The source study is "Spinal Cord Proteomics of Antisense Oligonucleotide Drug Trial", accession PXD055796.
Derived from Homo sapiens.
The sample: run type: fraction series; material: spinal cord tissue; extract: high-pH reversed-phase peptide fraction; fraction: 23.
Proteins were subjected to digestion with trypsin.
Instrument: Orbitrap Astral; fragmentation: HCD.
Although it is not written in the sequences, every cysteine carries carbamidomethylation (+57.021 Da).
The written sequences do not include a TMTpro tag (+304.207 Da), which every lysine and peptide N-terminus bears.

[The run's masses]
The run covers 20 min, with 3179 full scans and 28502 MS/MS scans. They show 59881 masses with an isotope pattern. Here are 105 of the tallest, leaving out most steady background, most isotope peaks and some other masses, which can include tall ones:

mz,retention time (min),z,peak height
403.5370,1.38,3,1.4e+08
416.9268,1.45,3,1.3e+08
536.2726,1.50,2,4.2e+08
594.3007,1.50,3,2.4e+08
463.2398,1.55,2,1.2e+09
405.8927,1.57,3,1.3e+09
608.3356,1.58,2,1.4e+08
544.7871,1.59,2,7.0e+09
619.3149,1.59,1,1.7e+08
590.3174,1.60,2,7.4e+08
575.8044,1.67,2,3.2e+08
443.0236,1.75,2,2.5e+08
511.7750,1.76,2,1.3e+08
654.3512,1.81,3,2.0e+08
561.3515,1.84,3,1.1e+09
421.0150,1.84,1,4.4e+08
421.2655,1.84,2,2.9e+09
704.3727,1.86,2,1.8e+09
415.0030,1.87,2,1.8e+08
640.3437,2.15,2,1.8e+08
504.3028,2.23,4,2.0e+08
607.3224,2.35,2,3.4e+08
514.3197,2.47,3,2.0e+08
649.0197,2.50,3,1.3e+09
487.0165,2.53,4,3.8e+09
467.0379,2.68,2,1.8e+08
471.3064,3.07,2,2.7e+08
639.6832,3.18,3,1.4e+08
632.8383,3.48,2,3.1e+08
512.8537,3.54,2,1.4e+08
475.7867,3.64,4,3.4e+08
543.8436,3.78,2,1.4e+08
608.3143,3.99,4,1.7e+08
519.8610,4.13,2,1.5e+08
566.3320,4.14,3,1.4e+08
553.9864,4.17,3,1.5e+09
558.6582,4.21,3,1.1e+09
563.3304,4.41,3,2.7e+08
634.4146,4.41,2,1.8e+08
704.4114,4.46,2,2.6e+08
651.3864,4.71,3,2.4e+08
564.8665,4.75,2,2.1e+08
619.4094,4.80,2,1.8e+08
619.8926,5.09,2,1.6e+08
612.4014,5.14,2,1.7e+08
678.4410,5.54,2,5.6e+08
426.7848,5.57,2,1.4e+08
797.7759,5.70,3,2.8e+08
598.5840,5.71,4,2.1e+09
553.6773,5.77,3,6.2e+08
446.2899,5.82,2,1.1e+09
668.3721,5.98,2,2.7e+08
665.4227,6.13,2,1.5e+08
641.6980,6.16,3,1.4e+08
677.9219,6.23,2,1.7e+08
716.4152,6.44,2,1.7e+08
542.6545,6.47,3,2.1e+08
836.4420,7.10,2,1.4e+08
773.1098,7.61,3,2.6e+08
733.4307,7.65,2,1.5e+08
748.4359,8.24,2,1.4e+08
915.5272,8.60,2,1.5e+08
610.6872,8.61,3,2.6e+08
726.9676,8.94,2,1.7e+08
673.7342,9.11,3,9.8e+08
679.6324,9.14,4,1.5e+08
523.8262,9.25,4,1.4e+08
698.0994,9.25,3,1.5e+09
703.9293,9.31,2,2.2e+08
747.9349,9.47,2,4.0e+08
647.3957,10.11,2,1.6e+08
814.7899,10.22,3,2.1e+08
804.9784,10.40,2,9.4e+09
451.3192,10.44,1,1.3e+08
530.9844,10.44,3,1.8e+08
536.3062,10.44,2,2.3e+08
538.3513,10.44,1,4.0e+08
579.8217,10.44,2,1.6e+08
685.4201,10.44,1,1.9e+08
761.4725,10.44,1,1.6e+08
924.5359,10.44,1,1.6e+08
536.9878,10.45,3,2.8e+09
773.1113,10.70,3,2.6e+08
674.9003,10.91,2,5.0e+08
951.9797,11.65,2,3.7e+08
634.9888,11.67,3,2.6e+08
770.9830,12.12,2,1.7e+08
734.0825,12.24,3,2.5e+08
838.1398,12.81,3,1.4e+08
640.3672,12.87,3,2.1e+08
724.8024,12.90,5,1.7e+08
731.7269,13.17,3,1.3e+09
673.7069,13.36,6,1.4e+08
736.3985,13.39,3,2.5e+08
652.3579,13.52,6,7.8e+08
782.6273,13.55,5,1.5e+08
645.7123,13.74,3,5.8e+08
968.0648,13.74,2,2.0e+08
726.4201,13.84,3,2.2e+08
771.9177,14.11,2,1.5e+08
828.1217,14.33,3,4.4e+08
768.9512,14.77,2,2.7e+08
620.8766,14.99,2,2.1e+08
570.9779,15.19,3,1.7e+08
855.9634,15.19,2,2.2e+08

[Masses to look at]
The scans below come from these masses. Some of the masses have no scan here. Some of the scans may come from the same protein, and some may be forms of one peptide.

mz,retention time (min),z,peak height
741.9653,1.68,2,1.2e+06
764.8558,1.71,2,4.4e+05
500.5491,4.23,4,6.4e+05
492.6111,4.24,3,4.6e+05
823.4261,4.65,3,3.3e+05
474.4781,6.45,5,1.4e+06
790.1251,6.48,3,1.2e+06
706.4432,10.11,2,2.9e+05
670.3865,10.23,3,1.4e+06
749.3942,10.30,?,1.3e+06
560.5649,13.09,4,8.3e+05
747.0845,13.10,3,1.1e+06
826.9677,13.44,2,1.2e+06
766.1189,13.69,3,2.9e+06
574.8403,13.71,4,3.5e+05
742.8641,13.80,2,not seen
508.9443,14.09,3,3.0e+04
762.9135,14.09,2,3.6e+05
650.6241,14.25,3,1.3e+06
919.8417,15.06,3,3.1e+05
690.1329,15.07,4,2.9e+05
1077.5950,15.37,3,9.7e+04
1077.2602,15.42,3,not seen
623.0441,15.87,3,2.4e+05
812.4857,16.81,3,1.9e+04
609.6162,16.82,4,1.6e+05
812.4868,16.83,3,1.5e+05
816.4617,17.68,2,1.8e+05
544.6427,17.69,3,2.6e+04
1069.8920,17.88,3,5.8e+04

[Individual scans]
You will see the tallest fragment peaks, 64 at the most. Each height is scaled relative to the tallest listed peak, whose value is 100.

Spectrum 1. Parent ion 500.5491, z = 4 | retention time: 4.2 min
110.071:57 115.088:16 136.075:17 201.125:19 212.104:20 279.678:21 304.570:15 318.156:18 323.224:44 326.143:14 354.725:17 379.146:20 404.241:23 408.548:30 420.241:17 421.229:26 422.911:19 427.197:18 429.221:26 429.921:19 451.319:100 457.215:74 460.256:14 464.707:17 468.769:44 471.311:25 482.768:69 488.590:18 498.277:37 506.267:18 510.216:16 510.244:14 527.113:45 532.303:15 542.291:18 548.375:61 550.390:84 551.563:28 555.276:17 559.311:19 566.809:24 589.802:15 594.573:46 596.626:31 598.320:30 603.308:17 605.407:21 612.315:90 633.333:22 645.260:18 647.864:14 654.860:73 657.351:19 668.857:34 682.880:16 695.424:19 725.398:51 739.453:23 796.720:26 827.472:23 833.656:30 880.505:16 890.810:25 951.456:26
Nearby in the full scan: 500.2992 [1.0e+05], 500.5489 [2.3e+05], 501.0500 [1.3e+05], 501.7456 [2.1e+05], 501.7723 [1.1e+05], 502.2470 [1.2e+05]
Interpretation: SIQGHHVCLLVK
Est. probability: 0.99
Source protein: AP-3 complex subunit delta-1 (AP3D1, O14617)
Annotated peaks: 451.319 [y1] | 550.390 [y2] | 827.472 [b5] | 482.768 [b6++] | 532.303 [b7++] | 612.315 [b8++] | 408.548 [b8+++] | 668.857 [b9++] | 725.398 [b10++] | 603.308 [b8-H2O++] | 110.071 [immonium H]

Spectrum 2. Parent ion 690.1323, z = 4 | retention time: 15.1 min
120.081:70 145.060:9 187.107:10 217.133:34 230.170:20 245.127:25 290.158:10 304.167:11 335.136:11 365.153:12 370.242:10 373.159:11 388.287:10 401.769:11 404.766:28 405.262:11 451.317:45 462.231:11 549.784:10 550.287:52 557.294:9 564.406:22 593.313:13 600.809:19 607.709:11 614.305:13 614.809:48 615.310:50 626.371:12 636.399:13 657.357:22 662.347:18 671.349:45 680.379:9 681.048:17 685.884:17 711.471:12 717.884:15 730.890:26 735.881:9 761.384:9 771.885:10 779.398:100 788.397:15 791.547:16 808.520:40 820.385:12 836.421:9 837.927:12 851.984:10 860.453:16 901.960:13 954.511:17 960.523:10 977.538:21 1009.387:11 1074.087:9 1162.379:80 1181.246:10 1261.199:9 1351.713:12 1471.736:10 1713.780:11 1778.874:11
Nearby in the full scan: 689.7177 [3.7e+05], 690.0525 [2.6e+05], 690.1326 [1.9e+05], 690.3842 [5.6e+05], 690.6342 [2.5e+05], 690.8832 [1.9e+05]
Interpretation: TVIGDHGDELFSVFGAPFLK
Est. probability: 0.90
Source protein: Liver carboxylesterase 1 (CES1, P23141)
Annotated peaks: 451.317 [y1] | 564.406 [y2] | 711.471 [y3] | 808.520 [y4] | 404.766 [y4++] | 550.287 [b8++] | 614.809 [b9++] | 671.349 [b10++] | 788.397 [b12++] | 837.927 [b13++] | 626.371 [y9-H2O++] | 662.347 [b10-H2O++] | 735.881 [b11-H2O++] | 779.398 [b12-H2O++] | 685.884 [precursor-NH3++++] | 187.107 [internal-SV] | 217.133 [internal-PF-CO] | 245.127 [internal-PF] | 304.167 [internal-VFG] | 120.081 [immonium F] | 615.310 [b9++ iso1]

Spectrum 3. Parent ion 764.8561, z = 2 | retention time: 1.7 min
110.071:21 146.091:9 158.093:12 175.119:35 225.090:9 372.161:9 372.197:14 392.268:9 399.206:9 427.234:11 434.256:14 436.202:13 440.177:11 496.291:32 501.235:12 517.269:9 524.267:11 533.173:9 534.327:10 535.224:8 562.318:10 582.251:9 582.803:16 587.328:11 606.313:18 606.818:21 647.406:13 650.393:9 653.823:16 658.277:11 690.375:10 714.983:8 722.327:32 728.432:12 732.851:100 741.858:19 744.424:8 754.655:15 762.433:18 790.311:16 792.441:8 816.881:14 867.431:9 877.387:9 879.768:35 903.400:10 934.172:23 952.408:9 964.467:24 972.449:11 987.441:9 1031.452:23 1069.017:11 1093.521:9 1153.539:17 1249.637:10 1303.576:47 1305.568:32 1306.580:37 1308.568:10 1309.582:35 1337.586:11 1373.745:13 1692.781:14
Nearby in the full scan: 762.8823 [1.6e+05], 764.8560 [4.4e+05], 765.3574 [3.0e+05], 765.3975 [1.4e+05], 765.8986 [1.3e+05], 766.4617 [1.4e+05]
Interpretation: EGALCEENM(ox)R
Est. probability: 0.90
Source protein: Elongation factor 2 (EEF2, P13639)
Annotated peaks: 175.119 [y1] | 436.202 [y3] | 434.256 [b1] | 562.318 [b3] | 964.467 [b6] | 1093.521 [b7] | 158.093 [y1-NH3] | 372.197 [y3-CH4SO] | 903.400 [y7-CH4SO] | 1337.586 [b9-NH3] | 534.327 [a3]

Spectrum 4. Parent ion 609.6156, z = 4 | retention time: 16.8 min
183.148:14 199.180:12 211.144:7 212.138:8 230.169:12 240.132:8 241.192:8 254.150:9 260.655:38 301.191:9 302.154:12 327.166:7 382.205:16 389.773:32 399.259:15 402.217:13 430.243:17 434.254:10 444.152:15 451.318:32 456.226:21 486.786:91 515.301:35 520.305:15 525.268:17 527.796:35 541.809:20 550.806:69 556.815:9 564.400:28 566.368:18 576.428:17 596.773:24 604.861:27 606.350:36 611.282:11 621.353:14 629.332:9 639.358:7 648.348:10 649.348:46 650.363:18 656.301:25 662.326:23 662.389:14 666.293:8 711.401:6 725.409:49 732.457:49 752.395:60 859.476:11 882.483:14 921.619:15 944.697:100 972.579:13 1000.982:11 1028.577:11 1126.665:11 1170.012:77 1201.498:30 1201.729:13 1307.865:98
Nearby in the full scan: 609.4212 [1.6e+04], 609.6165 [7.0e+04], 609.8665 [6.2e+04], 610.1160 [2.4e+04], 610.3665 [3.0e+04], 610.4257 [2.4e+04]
Interpretation: ESQPLLGTVIDGMLLLK
Est. probability: 0.90
Source protein: Liver carboxylesterase 1 (CES1, P23141)
Annotated peaks: 451.318 [y1] | 564.400 [y2] | 921.619 [y5] | 732.457 [y11++] | 434.254 [b1] | 649.348 [b3] | 859.476 [b5] | 972.579 [b6] | 621.353 [a3]

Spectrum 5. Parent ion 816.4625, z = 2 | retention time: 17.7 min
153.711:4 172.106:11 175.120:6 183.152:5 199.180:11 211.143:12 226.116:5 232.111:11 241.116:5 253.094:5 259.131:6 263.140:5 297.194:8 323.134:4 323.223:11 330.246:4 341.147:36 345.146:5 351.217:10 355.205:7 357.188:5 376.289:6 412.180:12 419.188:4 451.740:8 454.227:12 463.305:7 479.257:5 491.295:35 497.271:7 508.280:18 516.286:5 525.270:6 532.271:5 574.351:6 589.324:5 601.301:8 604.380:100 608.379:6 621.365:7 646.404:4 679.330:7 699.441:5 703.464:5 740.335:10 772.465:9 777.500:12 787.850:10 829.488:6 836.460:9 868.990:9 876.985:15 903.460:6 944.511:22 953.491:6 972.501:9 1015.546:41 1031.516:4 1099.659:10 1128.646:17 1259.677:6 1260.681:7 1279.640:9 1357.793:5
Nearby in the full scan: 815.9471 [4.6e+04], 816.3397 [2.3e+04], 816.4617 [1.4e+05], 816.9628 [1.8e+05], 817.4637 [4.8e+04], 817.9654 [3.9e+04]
Interpretation: WLPAGDALLQMI
Est. probability: 0.99
Source protein: Elongation factor 2 (EEF2, P13639)
Annotated peaks: 263.140 [y2] | 491.295 [b1] | 604.380 [b2] | 772.465 [b4] | 829.488 [b5] | 944.511 [b6] | 1015.546 [b7] | 1128.646 [b8] | 463.305 [a1] | 226.116 [internal-PAG] | 341.147 [internal-PAGD] | 412.180 [internal-PAGDA] | 525.270 [internal-PAGDAL]

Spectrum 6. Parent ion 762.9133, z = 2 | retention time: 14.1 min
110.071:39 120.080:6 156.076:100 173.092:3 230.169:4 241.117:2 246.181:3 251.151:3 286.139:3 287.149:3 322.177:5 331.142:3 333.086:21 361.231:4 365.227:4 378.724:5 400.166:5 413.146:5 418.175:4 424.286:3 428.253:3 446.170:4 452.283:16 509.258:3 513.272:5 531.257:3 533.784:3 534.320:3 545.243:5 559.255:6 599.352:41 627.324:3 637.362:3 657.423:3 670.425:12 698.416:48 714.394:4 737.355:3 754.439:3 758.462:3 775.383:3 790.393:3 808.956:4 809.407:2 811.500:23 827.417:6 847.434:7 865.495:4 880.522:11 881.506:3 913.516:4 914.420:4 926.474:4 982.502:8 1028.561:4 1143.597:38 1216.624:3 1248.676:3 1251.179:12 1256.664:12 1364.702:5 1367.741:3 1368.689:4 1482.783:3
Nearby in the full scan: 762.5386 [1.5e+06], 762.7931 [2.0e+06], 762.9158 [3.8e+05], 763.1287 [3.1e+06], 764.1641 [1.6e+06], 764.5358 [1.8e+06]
Interpretation: FFVLCGDLIH
Est. probability: 0.99
Source protein: Serine/threonine-protein phosphatase CPPED1 (CPPED1, Q9BRF8)
Annotated peaks: 156.076 [y1] | 827.417 [y7] | 926.474 [y8] | 452.283 [b1] | 599.352 [b2] | 698.416 [b3] | 811.500 [b4] | 1028.561 [b6] | 1143.597 [b7] | 1256.664 [b8] | 251.151 [y2-H2O] | 809.407 [y7-H2O] | 424.286 [a1] | 670.425 [a3] | 286.139 [internal-GDL] | 331.142 [internal-LCG] | 333.086 [internal-CGD] | 446.170 [internal-LCGD] | 110.071 [immonium H] | 120.080 [immonium F]

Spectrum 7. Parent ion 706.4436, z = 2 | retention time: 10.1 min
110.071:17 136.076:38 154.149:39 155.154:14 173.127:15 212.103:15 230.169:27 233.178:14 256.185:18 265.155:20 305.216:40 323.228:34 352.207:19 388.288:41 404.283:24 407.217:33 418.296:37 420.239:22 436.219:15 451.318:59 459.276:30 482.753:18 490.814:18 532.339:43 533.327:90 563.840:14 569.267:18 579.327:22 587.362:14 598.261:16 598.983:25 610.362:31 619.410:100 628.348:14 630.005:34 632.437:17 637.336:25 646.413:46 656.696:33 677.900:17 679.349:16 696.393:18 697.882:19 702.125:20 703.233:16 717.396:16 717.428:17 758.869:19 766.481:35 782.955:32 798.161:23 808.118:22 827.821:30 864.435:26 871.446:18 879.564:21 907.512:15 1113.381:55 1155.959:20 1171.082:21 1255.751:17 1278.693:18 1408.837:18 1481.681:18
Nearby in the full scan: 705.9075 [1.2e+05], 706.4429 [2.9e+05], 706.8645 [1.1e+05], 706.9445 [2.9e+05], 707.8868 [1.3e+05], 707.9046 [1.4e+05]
Interpretation: IDIFPAK
Est. probability: 0.90
Runners-up: LDIFAPK, 0.05
The evidence is split between these peptides.
Source protein: 1-phosphatidylinositol 4,5-bisphosphate phosphodiesterase gamma-1 (PLCG1, P19174)
Annotated peaks, taking the likeliest candidate: 451.318 [y1] | 619.410 [y3] | 766.481 [y4] | 879.564 [y5] | 418.296 [b1] | 533.327 [b2] | 646.413 [b3] | 305.216 [tag ion]

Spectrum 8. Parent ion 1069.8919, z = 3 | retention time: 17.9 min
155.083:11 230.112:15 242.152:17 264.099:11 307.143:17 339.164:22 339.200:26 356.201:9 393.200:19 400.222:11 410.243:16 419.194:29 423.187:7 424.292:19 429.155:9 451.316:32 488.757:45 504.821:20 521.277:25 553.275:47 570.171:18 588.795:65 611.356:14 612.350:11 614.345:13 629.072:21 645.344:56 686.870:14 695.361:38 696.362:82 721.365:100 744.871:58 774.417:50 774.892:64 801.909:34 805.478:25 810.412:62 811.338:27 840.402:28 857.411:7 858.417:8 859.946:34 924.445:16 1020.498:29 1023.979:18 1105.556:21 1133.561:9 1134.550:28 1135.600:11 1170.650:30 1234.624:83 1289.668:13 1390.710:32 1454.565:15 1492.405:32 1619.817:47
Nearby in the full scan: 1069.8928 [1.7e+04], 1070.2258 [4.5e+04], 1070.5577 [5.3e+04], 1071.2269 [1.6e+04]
Interpretation: GPTGVEMEALTSAAVAALTLYDMCK
Est. probability: 0.85
Runners-up: none of these, 0.15
Source protein: Molybdenum cofactor biosynthesis protein 1 (MOCS1, Q9NZB8)
Annotated peaks: 451.316 [y1] | 611.356 [y2] | 857.411 [y4] | 1020.498 [y5] | 1133.561 [y6] | 1234.624 [y7] | 1105.556 [b8] | 1289.668 [b10] | 1390.710 [b11] | 1619.817 [b14] | 840.402 [y4-NH3]

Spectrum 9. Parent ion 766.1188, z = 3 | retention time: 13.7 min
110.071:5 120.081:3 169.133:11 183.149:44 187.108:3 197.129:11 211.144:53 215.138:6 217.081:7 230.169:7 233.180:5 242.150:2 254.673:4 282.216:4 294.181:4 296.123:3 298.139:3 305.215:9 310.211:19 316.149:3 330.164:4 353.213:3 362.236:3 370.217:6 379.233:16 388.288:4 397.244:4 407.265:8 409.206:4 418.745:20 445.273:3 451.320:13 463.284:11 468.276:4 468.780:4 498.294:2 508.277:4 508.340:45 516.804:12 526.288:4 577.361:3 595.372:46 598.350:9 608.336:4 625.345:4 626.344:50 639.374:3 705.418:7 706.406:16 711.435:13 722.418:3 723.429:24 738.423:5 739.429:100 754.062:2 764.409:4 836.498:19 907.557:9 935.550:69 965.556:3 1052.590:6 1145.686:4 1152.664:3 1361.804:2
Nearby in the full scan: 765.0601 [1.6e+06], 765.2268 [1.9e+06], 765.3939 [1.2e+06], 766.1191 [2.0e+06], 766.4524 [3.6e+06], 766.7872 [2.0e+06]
Interpretation: GTYIPVPIVSELQSGK
Est. probability: 0.99
Source protein: Coagulation factor XIII A chain (F13A1, P00488)
Annotated peaks: 451.320 [y1] | 508.340 [y2] | 254.673 [y2++] | 595.372 [y3] | 723.429 [y4] | 965.556 [y6] | 1052.590 [y7] | 1361.804 [y10] | 362.236 [b1] | 463.284 [b2] | 626.344 [b3] | 739.429 [b4] | 935.550 [b6] | 1145.686 [b8] | 577.361 [y3-H2O] | 705.418 [y4-H2O] | 706.406 [y4-NH3] | 353.213 [y4-H2O++] | 722.418 [y11-NH3++] | 445.273 [b2-H2O] | 608.336 [b3-H2O] | 598.350 [a3] | 711.435 [a4] | 907.557 [a6] | 169.133 [internal-PV-CO] | 183.149 [internal-IP-CO] | 187.108 [internal-VS] | 197.129 [internal-PV] | 211.144 [internal-IP] | 217.081 [internal-SE] | 242.150 [internal-LQ] | 294.181 [internal-PVP] | 298.139 [internal-VSE-H2O] | 310.211 [internal-IPV] | 316.149 [internal-VSE] | 330.164 [internal-SEL] | 397.244 [internal-PIVS] | 407.265 [internal-IPVP] | 526.288 [internal-PIVSE] | 639.374 [internal-PIVSEL] | 305.215 [tag ion]

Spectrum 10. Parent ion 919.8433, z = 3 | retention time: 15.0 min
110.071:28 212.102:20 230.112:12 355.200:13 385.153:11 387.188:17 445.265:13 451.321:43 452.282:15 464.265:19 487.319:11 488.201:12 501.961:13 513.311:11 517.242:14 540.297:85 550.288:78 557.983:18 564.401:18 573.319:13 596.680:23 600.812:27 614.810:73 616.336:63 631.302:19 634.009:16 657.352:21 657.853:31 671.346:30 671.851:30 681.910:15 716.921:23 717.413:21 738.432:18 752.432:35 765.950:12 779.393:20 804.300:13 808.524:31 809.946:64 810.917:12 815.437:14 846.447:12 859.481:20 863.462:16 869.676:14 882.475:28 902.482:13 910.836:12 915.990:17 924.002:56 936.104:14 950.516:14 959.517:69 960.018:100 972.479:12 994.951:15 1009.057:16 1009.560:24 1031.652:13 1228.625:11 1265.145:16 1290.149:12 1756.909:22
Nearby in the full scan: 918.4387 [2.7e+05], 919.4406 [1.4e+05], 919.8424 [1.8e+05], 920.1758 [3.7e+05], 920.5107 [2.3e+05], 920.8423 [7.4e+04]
The same neutral mass as scan 2, in a different charge state and at about the same time. Shared peaks include scan 2's b8++, b9++, b10++, y1, y2 and y4.
Interpretation: TVIGDHGDELFSVFGAPFLK
Est. probability: 0.90
Source protein: Liver carboxylesterase 1 (CES1, P23141)
Annotated peaks: 451.321 [y1] | 564.401 [y2] | 808.524 [y4] | 915.990 [y14++] | 464.265 [b6++] | 550.288 [b8++] | 1228.625 [b9] | 614.810 [b9++] | 671.346 [b10++] | 487.319 [b2-H2O] | 779.393 [b12-H2O++] | 902.482 [b14-H2O++] | 110.071 [immonium H] | 671.851 [b10++ iso1]

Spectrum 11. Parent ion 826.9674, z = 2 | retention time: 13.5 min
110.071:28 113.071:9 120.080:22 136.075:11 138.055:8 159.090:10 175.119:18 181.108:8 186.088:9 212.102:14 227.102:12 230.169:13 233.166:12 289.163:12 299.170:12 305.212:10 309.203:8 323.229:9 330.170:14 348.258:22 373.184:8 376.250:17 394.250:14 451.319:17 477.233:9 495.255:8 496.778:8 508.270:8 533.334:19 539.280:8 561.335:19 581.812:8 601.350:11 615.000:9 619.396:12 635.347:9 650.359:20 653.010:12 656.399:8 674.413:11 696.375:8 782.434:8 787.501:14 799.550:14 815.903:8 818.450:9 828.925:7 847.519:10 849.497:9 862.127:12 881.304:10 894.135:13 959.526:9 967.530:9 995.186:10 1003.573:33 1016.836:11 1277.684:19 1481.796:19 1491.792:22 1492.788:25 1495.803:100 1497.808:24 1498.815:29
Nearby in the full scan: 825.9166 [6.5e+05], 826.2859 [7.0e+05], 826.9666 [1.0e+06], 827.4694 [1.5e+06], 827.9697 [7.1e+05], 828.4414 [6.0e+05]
Interpretation: AGQLLSELFTNR
Est. probability: 0.90
Runners-up: AGQLISELFTNR, 0.10
Leucine and isoleucine cannot be told apart here.
Source protein: Liver carboxylesterase 1 (CES1, P23141) (or a close relative)
Annotated peaks, taking the likeliest candidate: 175.119 [y1] | 289.163 [y2] | 650.359 [y5] | 1277.684 [y11] | 376.250 [b1] | 561.335 [b3] | 674.413 [b4] | 787.501 [b5] | 1003.573 [b7] | 373.184 [y3-NH3] | 656.399 [b4-H2O] | 348.258 [a1] | 533.334 [a3] | 818.450 [precursor-NH3++] | 299.170 [internal-GQL] | 477.233 [internal-SELF] | 120.080 [immonium F] | 305.212 [tag ion]

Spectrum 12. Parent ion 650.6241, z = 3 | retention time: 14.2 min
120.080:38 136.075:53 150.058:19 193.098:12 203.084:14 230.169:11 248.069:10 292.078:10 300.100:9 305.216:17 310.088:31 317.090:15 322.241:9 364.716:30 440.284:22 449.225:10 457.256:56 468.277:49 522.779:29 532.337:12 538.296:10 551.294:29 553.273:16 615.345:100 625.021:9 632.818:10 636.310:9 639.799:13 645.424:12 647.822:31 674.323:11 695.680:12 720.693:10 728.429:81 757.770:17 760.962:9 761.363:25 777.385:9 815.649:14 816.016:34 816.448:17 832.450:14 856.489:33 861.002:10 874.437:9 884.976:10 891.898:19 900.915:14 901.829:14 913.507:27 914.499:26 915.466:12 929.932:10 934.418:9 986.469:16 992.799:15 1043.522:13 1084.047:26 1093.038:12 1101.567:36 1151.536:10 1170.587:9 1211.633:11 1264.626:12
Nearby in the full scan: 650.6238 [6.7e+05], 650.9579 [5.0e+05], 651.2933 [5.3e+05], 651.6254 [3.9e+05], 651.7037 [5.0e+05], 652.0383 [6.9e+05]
Interpretation: YFLQGMGYMASSCM
Est. probability: 0.99
Source protein: Protein NDRG2 (NDRG2, Q9UN36)
Annotated peaks: 150.058 [y1] | 310.088 [y2] | 468.277 [b1] | 615.345 [b2] | 728.429 [b3] | 856.489 [b4] | 913.507 [b5] | 1101.567 [b7] | 1264.626 [b8] | 292.078 [y2-H2O] | 440.284 [a1] | 120.080 [immonium F] | 136.075 [immonium Y] | 305.216 [tag ion]

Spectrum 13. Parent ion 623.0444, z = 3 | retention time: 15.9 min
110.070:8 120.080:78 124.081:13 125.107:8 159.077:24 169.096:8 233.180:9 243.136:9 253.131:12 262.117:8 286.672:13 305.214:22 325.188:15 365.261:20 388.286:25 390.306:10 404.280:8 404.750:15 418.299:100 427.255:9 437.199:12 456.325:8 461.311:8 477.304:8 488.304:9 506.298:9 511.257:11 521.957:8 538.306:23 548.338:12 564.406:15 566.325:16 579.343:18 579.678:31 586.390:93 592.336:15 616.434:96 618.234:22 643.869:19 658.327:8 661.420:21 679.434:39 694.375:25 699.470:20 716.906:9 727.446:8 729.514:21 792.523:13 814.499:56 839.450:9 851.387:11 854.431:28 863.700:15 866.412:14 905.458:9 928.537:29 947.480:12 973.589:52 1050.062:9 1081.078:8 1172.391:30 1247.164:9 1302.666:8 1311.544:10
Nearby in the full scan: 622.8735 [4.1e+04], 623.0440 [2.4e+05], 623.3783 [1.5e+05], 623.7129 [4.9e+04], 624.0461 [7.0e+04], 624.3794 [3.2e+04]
Interpretation: IPALDNFLDKL
Est. probability: 0.99
Source protein: Elongation factor 2 (EEF2, P13639)
Annotated peaks: 564.406 [y2] | 679.434 [y3] | 792.523 [y4] | 418.299 [b1] | 586.390 [b3] | 699.470 [b4] | 814.499 [b5] | 928.537 [b6] | 661.420 [y3-H2O] | 716.906 [y10-NH3++] | 390.306 [a1] | 120.080 [immonium F] | 305.214 [tag ion]

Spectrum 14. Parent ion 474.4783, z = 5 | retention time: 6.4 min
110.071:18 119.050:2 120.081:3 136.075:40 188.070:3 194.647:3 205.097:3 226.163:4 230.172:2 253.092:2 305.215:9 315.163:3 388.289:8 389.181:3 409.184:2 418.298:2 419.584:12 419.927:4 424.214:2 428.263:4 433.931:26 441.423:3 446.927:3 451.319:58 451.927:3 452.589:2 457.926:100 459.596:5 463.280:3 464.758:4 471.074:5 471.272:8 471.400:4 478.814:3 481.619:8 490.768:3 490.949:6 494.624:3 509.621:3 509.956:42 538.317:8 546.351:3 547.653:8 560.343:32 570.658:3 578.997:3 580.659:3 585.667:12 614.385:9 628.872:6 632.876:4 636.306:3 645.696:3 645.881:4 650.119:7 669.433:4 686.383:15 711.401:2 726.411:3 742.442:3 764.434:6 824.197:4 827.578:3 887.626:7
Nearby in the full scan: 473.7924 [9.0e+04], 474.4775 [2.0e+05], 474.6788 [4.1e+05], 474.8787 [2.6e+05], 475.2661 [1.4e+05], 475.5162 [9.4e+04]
Interpretation: RPAILTYHDVGLNYK
Est. probability: 0.98
Source protein: Protein NDRG2 (NDRG2, Q9UN36)
Annotated peaks: 451.319 [y1] | 226.163 [y1++] | 614.385 [y2] | 580.659 [y12+++] | 478.814 [b6++] | 560.343 [b7++] | 628.872 [b8++] | 419.584 [b8+++] | 686.383 [b9++] | 457.926 [b9+++] | 490.949 [b10+++] | 764.434 [b11++] | 509.956 [b11+++] | 547.653 [b12+++] | 585.667 [b13+++] | 711.401 [y3-NH3] | 471.074 [precursor-NH3^5] | 253.092 [internal-HD] | 409.184 [internal-HDVG] | 110.071 [immonium H] | 136.075 [immonium Y] | 305.215 [tag ion] | 471.272 [precursor-NH3^5 iso1]

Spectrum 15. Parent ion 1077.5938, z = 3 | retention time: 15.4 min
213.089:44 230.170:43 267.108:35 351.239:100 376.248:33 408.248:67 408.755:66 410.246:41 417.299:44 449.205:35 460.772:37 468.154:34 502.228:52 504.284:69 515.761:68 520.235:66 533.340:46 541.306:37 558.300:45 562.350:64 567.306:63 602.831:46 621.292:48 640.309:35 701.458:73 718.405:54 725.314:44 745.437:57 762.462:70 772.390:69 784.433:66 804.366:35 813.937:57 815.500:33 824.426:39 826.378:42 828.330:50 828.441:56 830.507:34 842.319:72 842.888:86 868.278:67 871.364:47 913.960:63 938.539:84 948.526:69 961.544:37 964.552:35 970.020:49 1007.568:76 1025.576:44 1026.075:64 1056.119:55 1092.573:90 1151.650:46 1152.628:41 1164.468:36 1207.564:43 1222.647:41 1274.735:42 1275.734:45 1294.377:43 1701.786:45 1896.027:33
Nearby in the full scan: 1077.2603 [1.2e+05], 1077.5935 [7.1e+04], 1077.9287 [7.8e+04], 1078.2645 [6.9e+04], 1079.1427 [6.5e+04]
Interpretation: ASVVTASSGSALQYDTLISLMEHLK picked at isotope +1
Est. probability: 0.90
Source protein: E3 ubiquitin-protein ligase UBR4 (UBR4, Q5T4S7)
Annotated peaks: 701.458 [y3] | 351.239 [y3++] | 830.507 [y4] | 961.544 [y5] | 1274.735 [y8] | 376.248 [b1] | 562.350 [b3] | 762.462 [b5] | 1007.568 [b8] | 1222.647 [b11] | 815.500 [b6-H2O] | 1275.734 [y8 iso1]

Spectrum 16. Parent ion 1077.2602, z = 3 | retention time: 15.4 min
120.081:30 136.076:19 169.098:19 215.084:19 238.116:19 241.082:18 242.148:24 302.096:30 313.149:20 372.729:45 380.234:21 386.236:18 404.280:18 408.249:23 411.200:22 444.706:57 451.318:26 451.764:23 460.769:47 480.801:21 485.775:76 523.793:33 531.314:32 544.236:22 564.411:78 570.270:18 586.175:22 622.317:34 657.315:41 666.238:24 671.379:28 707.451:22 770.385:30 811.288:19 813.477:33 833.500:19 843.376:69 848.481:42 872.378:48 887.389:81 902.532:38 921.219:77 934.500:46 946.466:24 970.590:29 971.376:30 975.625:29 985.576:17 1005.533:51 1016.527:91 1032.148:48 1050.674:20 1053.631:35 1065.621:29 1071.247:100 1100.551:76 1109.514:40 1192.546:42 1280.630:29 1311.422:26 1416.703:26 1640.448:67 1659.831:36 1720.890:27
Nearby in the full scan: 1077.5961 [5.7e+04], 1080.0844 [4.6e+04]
Interpretation: ASVVTASSGSALQYDTLISLMEHLK
Est. probability: 0.60
Runners-up: none of these, 0.40
Source protein: E3 ubiquitin-protein ligase UBR4 (UBR4, Q5T4S7), if the peptide is right
Annotated peaks: 451.318 [y1] | 564.411 [y2] | 833.500 [b6] | 813.477 [y4-NH3] | 902.532 [b7-H2O] | 1071.247 [precursor-H2O+++] | 136.076 [immonium Y]

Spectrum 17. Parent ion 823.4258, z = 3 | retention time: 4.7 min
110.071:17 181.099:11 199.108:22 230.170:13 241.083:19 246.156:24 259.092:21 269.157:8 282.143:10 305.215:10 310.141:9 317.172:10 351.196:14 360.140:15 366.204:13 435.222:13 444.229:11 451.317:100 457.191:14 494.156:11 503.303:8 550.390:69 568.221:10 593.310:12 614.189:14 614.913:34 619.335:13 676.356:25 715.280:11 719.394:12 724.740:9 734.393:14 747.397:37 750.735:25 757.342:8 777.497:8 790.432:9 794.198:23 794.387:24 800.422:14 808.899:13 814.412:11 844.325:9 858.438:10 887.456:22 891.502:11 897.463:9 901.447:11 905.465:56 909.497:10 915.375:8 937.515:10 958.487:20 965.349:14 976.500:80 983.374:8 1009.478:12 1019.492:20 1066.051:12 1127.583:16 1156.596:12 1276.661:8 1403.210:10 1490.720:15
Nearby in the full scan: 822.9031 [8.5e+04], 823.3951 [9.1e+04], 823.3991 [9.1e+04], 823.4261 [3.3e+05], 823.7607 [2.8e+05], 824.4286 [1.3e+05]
Interpretation: QADGAASAPTEEEEEVVK
Est. probability: 0.90
Source protein: FERM, ARHGEF and pleckstrin domain-containing protein 1 (FARP1, Q9Y4F1)
Annotated peaks: 451.317 [y1] | 550.390 [y2] | 619.335 [b3] | 676.356 [b4] | 747.397 [b5] | 905.465 [b7] | 976.500 [b8] | 1276.661 [y8-H2O] | 800.422 [b6-H2O] | 887.456 [b7-H2O] | 958.487 [b8-H2O] | 1156.596 [b10-H2O] | 181.099 [internal-PT-H2O] | 199.108 [internal-PT] | 241.083 [internal-EE-H2O] | 259.092 [internal-EE] | 360.140 [internal-TEE] | 457.191 [internal-PTEE] | 715.280 [internal-PTEEEE] | 305.215 [tag ion]

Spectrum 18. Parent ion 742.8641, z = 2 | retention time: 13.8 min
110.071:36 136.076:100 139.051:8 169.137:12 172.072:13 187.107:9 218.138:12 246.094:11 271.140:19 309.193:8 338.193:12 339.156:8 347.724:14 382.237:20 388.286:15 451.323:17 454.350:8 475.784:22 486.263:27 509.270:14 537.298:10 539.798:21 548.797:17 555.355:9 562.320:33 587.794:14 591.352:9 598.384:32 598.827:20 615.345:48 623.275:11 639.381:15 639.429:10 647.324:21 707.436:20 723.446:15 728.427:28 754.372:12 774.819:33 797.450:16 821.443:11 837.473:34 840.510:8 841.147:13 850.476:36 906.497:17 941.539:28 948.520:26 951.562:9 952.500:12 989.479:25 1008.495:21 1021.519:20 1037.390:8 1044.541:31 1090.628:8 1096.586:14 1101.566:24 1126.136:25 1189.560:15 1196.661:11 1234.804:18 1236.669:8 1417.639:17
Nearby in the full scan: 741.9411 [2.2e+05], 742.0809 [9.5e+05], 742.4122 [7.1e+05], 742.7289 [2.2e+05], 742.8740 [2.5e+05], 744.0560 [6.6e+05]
Interpretation: YFLQGMGYMA
Est. probability: 0.30
Runners-up: none of these, 0.70
Source protein: Protein NDRG2 (NDRG2, Q9UN36), if the peptide is right
Annotated peaks: 615.345 [b2] | 728.427 [b3] | 1044.541 [b6] | 1101.566 [b7] | 136.076 [immonium Y]

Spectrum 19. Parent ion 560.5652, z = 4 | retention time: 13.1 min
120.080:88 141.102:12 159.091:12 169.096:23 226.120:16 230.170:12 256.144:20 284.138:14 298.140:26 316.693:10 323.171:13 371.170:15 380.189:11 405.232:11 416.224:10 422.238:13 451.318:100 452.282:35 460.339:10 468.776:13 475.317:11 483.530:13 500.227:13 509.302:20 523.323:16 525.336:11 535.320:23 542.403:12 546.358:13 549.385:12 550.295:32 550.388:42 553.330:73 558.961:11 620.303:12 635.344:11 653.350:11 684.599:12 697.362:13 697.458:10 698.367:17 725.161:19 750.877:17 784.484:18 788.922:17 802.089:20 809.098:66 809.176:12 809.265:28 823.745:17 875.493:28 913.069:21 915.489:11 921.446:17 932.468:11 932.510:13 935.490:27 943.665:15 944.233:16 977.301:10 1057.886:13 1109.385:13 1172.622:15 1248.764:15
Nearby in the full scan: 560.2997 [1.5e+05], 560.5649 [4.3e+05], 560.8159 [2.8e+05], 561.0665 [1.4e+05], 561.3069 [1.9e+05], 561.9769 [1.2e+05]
Interpretation: FTPPQPAEPWSFVK
Est. probability: 0.99
Source protein: Liver carboxylesterase 1 (CES1, P23141)
Annotated peaks: 451.318 [y1] | 550.388 [y2] | 697.458 [y3] | 784.484 [y4] | 452.282 [b1] | 553.330 [b2] | 875.493 [b5] | 1172.622 [b8] | 535.320 [b2-H2O] | 525.336 [a2] | 298.140 [internal-PAE] | 323.171 [internal-PPQ] | 371.170 [internal-PWS] | 620.303 [internal-PPQPAE] | 120.080 [immonium F] | 159.091 [immonium W]

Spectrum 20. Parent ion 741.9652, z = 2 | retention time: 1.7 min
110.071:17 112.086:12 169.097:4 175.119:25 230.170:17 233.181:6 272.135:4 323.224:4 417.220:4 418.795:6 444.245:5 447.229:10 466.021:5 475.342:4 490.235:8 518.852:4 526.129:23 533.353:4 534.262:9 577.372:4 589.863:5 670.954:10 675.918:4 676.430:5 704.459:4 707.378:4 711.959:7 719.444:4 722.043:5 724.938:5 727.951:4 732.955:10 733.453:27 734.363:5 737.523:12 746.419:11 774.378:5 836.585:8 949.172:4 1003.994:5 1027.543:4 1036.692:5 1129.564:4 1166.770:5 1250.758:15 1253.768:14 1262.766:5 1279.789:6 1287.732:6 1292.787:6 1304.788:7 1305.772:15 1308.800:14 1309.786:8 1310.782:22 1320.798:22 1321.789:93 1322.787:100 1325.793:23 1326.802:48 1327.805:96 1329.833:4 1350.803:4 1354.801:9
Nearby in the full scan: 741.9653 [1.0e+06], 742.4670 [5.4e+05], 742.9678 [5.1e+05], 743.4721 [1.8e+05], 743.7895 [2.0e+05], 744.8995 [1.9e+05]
Interpretation: KVISSANR
Est. probability: 0.98
Source protein: Large ribosomal subunit protein uL2 (RPL8, P62917)
Annotated peaks: 175.119 [y1] | 447.229 [y4] | 534.262 [y5] | 746.419 [y7] | 737.523 [b1] | 836.585 [b2] | 1036.692 [b4] | 518.852 [b4++] | 1308.800 [b7] | 272.135 [y2-NH3] | 732.955 [precursor-H2O++] | 733.453 [precursor-NH3++] | 112.086 [immonium R-NH3]

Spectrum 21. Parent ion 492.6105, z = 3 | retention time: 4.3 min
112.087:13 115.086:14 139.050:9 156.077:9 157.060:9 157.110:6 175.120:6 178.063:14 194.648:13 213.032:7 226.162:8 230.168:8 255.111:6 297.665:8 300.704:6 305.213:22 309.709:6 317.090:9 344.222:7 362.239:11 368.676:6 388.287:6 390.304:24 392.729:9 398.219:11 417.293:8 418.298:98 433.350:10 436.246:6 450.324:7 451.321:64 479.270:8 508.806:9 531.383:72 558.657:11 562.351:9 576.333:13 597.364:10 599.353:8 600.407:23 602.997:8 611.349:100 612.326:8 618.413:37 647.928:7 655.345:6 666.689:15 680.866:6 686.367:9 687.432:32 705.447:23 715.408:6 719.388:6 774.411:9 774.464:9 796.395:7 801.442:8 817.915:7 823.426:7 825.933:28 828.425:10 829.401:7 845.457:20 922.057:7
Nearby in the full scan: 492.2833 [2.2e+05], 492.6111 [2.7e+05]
Interpretation: ILSSCCK
Est. probability: 0.98
Source protein: Syntaxin-binding protein 2 (STXBP2, Q15833)
Annotated peaks: 451.321 [y1] | 226.162 [y1++] | 611.349 [y2] | 418.298 [b1] | 531.383 [b2] | 618.413 [b3] | 705.447 [b4] | 297.665 [y2-NH3++] | 600.407 [b3-H2O] | 687.432 [b4-H2O] | 390.304 [a1] | 305.213 [tag ion]

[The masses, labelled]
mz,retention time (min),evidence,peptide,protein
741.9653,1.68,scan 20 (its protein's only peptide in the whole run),KVISSANR,RPL8 (rests on one peptide)
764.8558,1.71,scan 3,EGALCEENM(ox)R,EEF2
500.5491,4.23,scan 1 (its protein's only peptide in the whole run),SIQGHHVCLLVK,AP3D1 (rests on one peptide)
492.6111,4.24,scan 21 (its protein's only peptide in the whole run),ILSSCCK,STXBP2 (rests on one peptide)
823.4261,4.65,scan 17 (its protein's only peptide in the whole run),QADGAASAPTEEEEEVVK,FARP1 (rests on one peptide)
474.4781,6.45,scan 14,RPAILTYHDVGLNYK,NDRG2
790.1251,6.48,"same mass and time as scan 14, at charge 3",RPAILTYHDVGLNYK,NDRG2
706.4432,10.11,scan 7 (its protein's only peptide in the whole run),IDIFPAK,PLCG1 (rests on one peptide)
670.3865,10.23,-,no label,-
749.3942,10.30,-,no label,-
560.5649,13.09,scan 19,FTPPQPAEPWSFVK,CES1
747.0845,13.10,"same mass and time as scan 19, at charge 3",FTPPQPAEPWSFVK,CES1
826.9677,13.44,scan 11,AGQLLSELFTNR,CES1 (or a close relative)
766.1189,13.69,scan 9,GTYIPVPIVSELQSGK,F13A1
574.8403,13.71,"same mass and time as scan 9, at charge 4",GTYIPVPIVSELQSGK,F13A1
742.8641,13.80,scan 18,YFLQGMGYMA (only a guess),"NDRG2, if the peptide is right"
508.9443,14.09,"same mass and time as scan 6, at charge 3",FFVLCGDLIH,CPPED1
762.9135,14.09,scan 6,FFVLCGDLIH,CPPED1
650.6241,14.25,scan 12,YFLQGMGYMASSCM,NDRG2
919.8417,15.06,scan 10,TVIGDHGDELFSVFGAPFLK,CES1
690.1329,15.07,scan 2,TVIGDHGDELFSVFGAPFLK,CES1
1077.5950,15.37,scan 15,ASVVTASSGSALQYDTLISLMEHLK picked at isotope +1,UBR4
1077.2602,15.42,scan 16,ASVVTASSGSALQYDTLISLMEHLK (uncertain),"UBR4, if the peptide is right"
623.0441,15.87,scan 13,IPALDNFLDKL,EEF2
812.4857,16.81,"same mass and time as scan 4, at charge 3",ESQPLLGTVIDGMLLLK,CES1
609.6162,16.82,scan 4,ESQPLLGTVIDGMLLLK,CES1
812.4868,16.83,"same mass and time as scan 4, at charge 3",ESQPLLGTVIDGMLLLK,CES1
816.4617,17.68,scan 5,WLPAGDALLQMI,EEF2
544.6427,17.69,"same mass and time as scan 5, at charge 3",WLPAGDALLQMI,EEF2
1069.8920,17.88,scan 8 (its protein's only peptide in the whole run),GPTGVEMEALTSAAVAALTLYDMCK,MOCS1 (rests on one peptide)

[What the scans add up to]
- Scans 2, 4, 10, 11 and 19: 4 peptides of Liver carboxylesterase 1 (CES1, P23141). These scans cover residues 65-78, 93-104, 314-330 and 463-482 of its 567 residues. 1 of the peptides could also come from a close relative.
- Scans 3, 5 and 13: 3 peptides of Elongation factor 2 (EEF2, P13639). These scans cover residues 343-354, 689-698 and 848-858 of its 858 residues.
- Scans 12 and 14: 2 peptides of Protein NDRG2 (NDRG2, Q9UN36). These scans cover residues 62-76 and 309-322 of its 371 residues. Scan 18 may belong here too.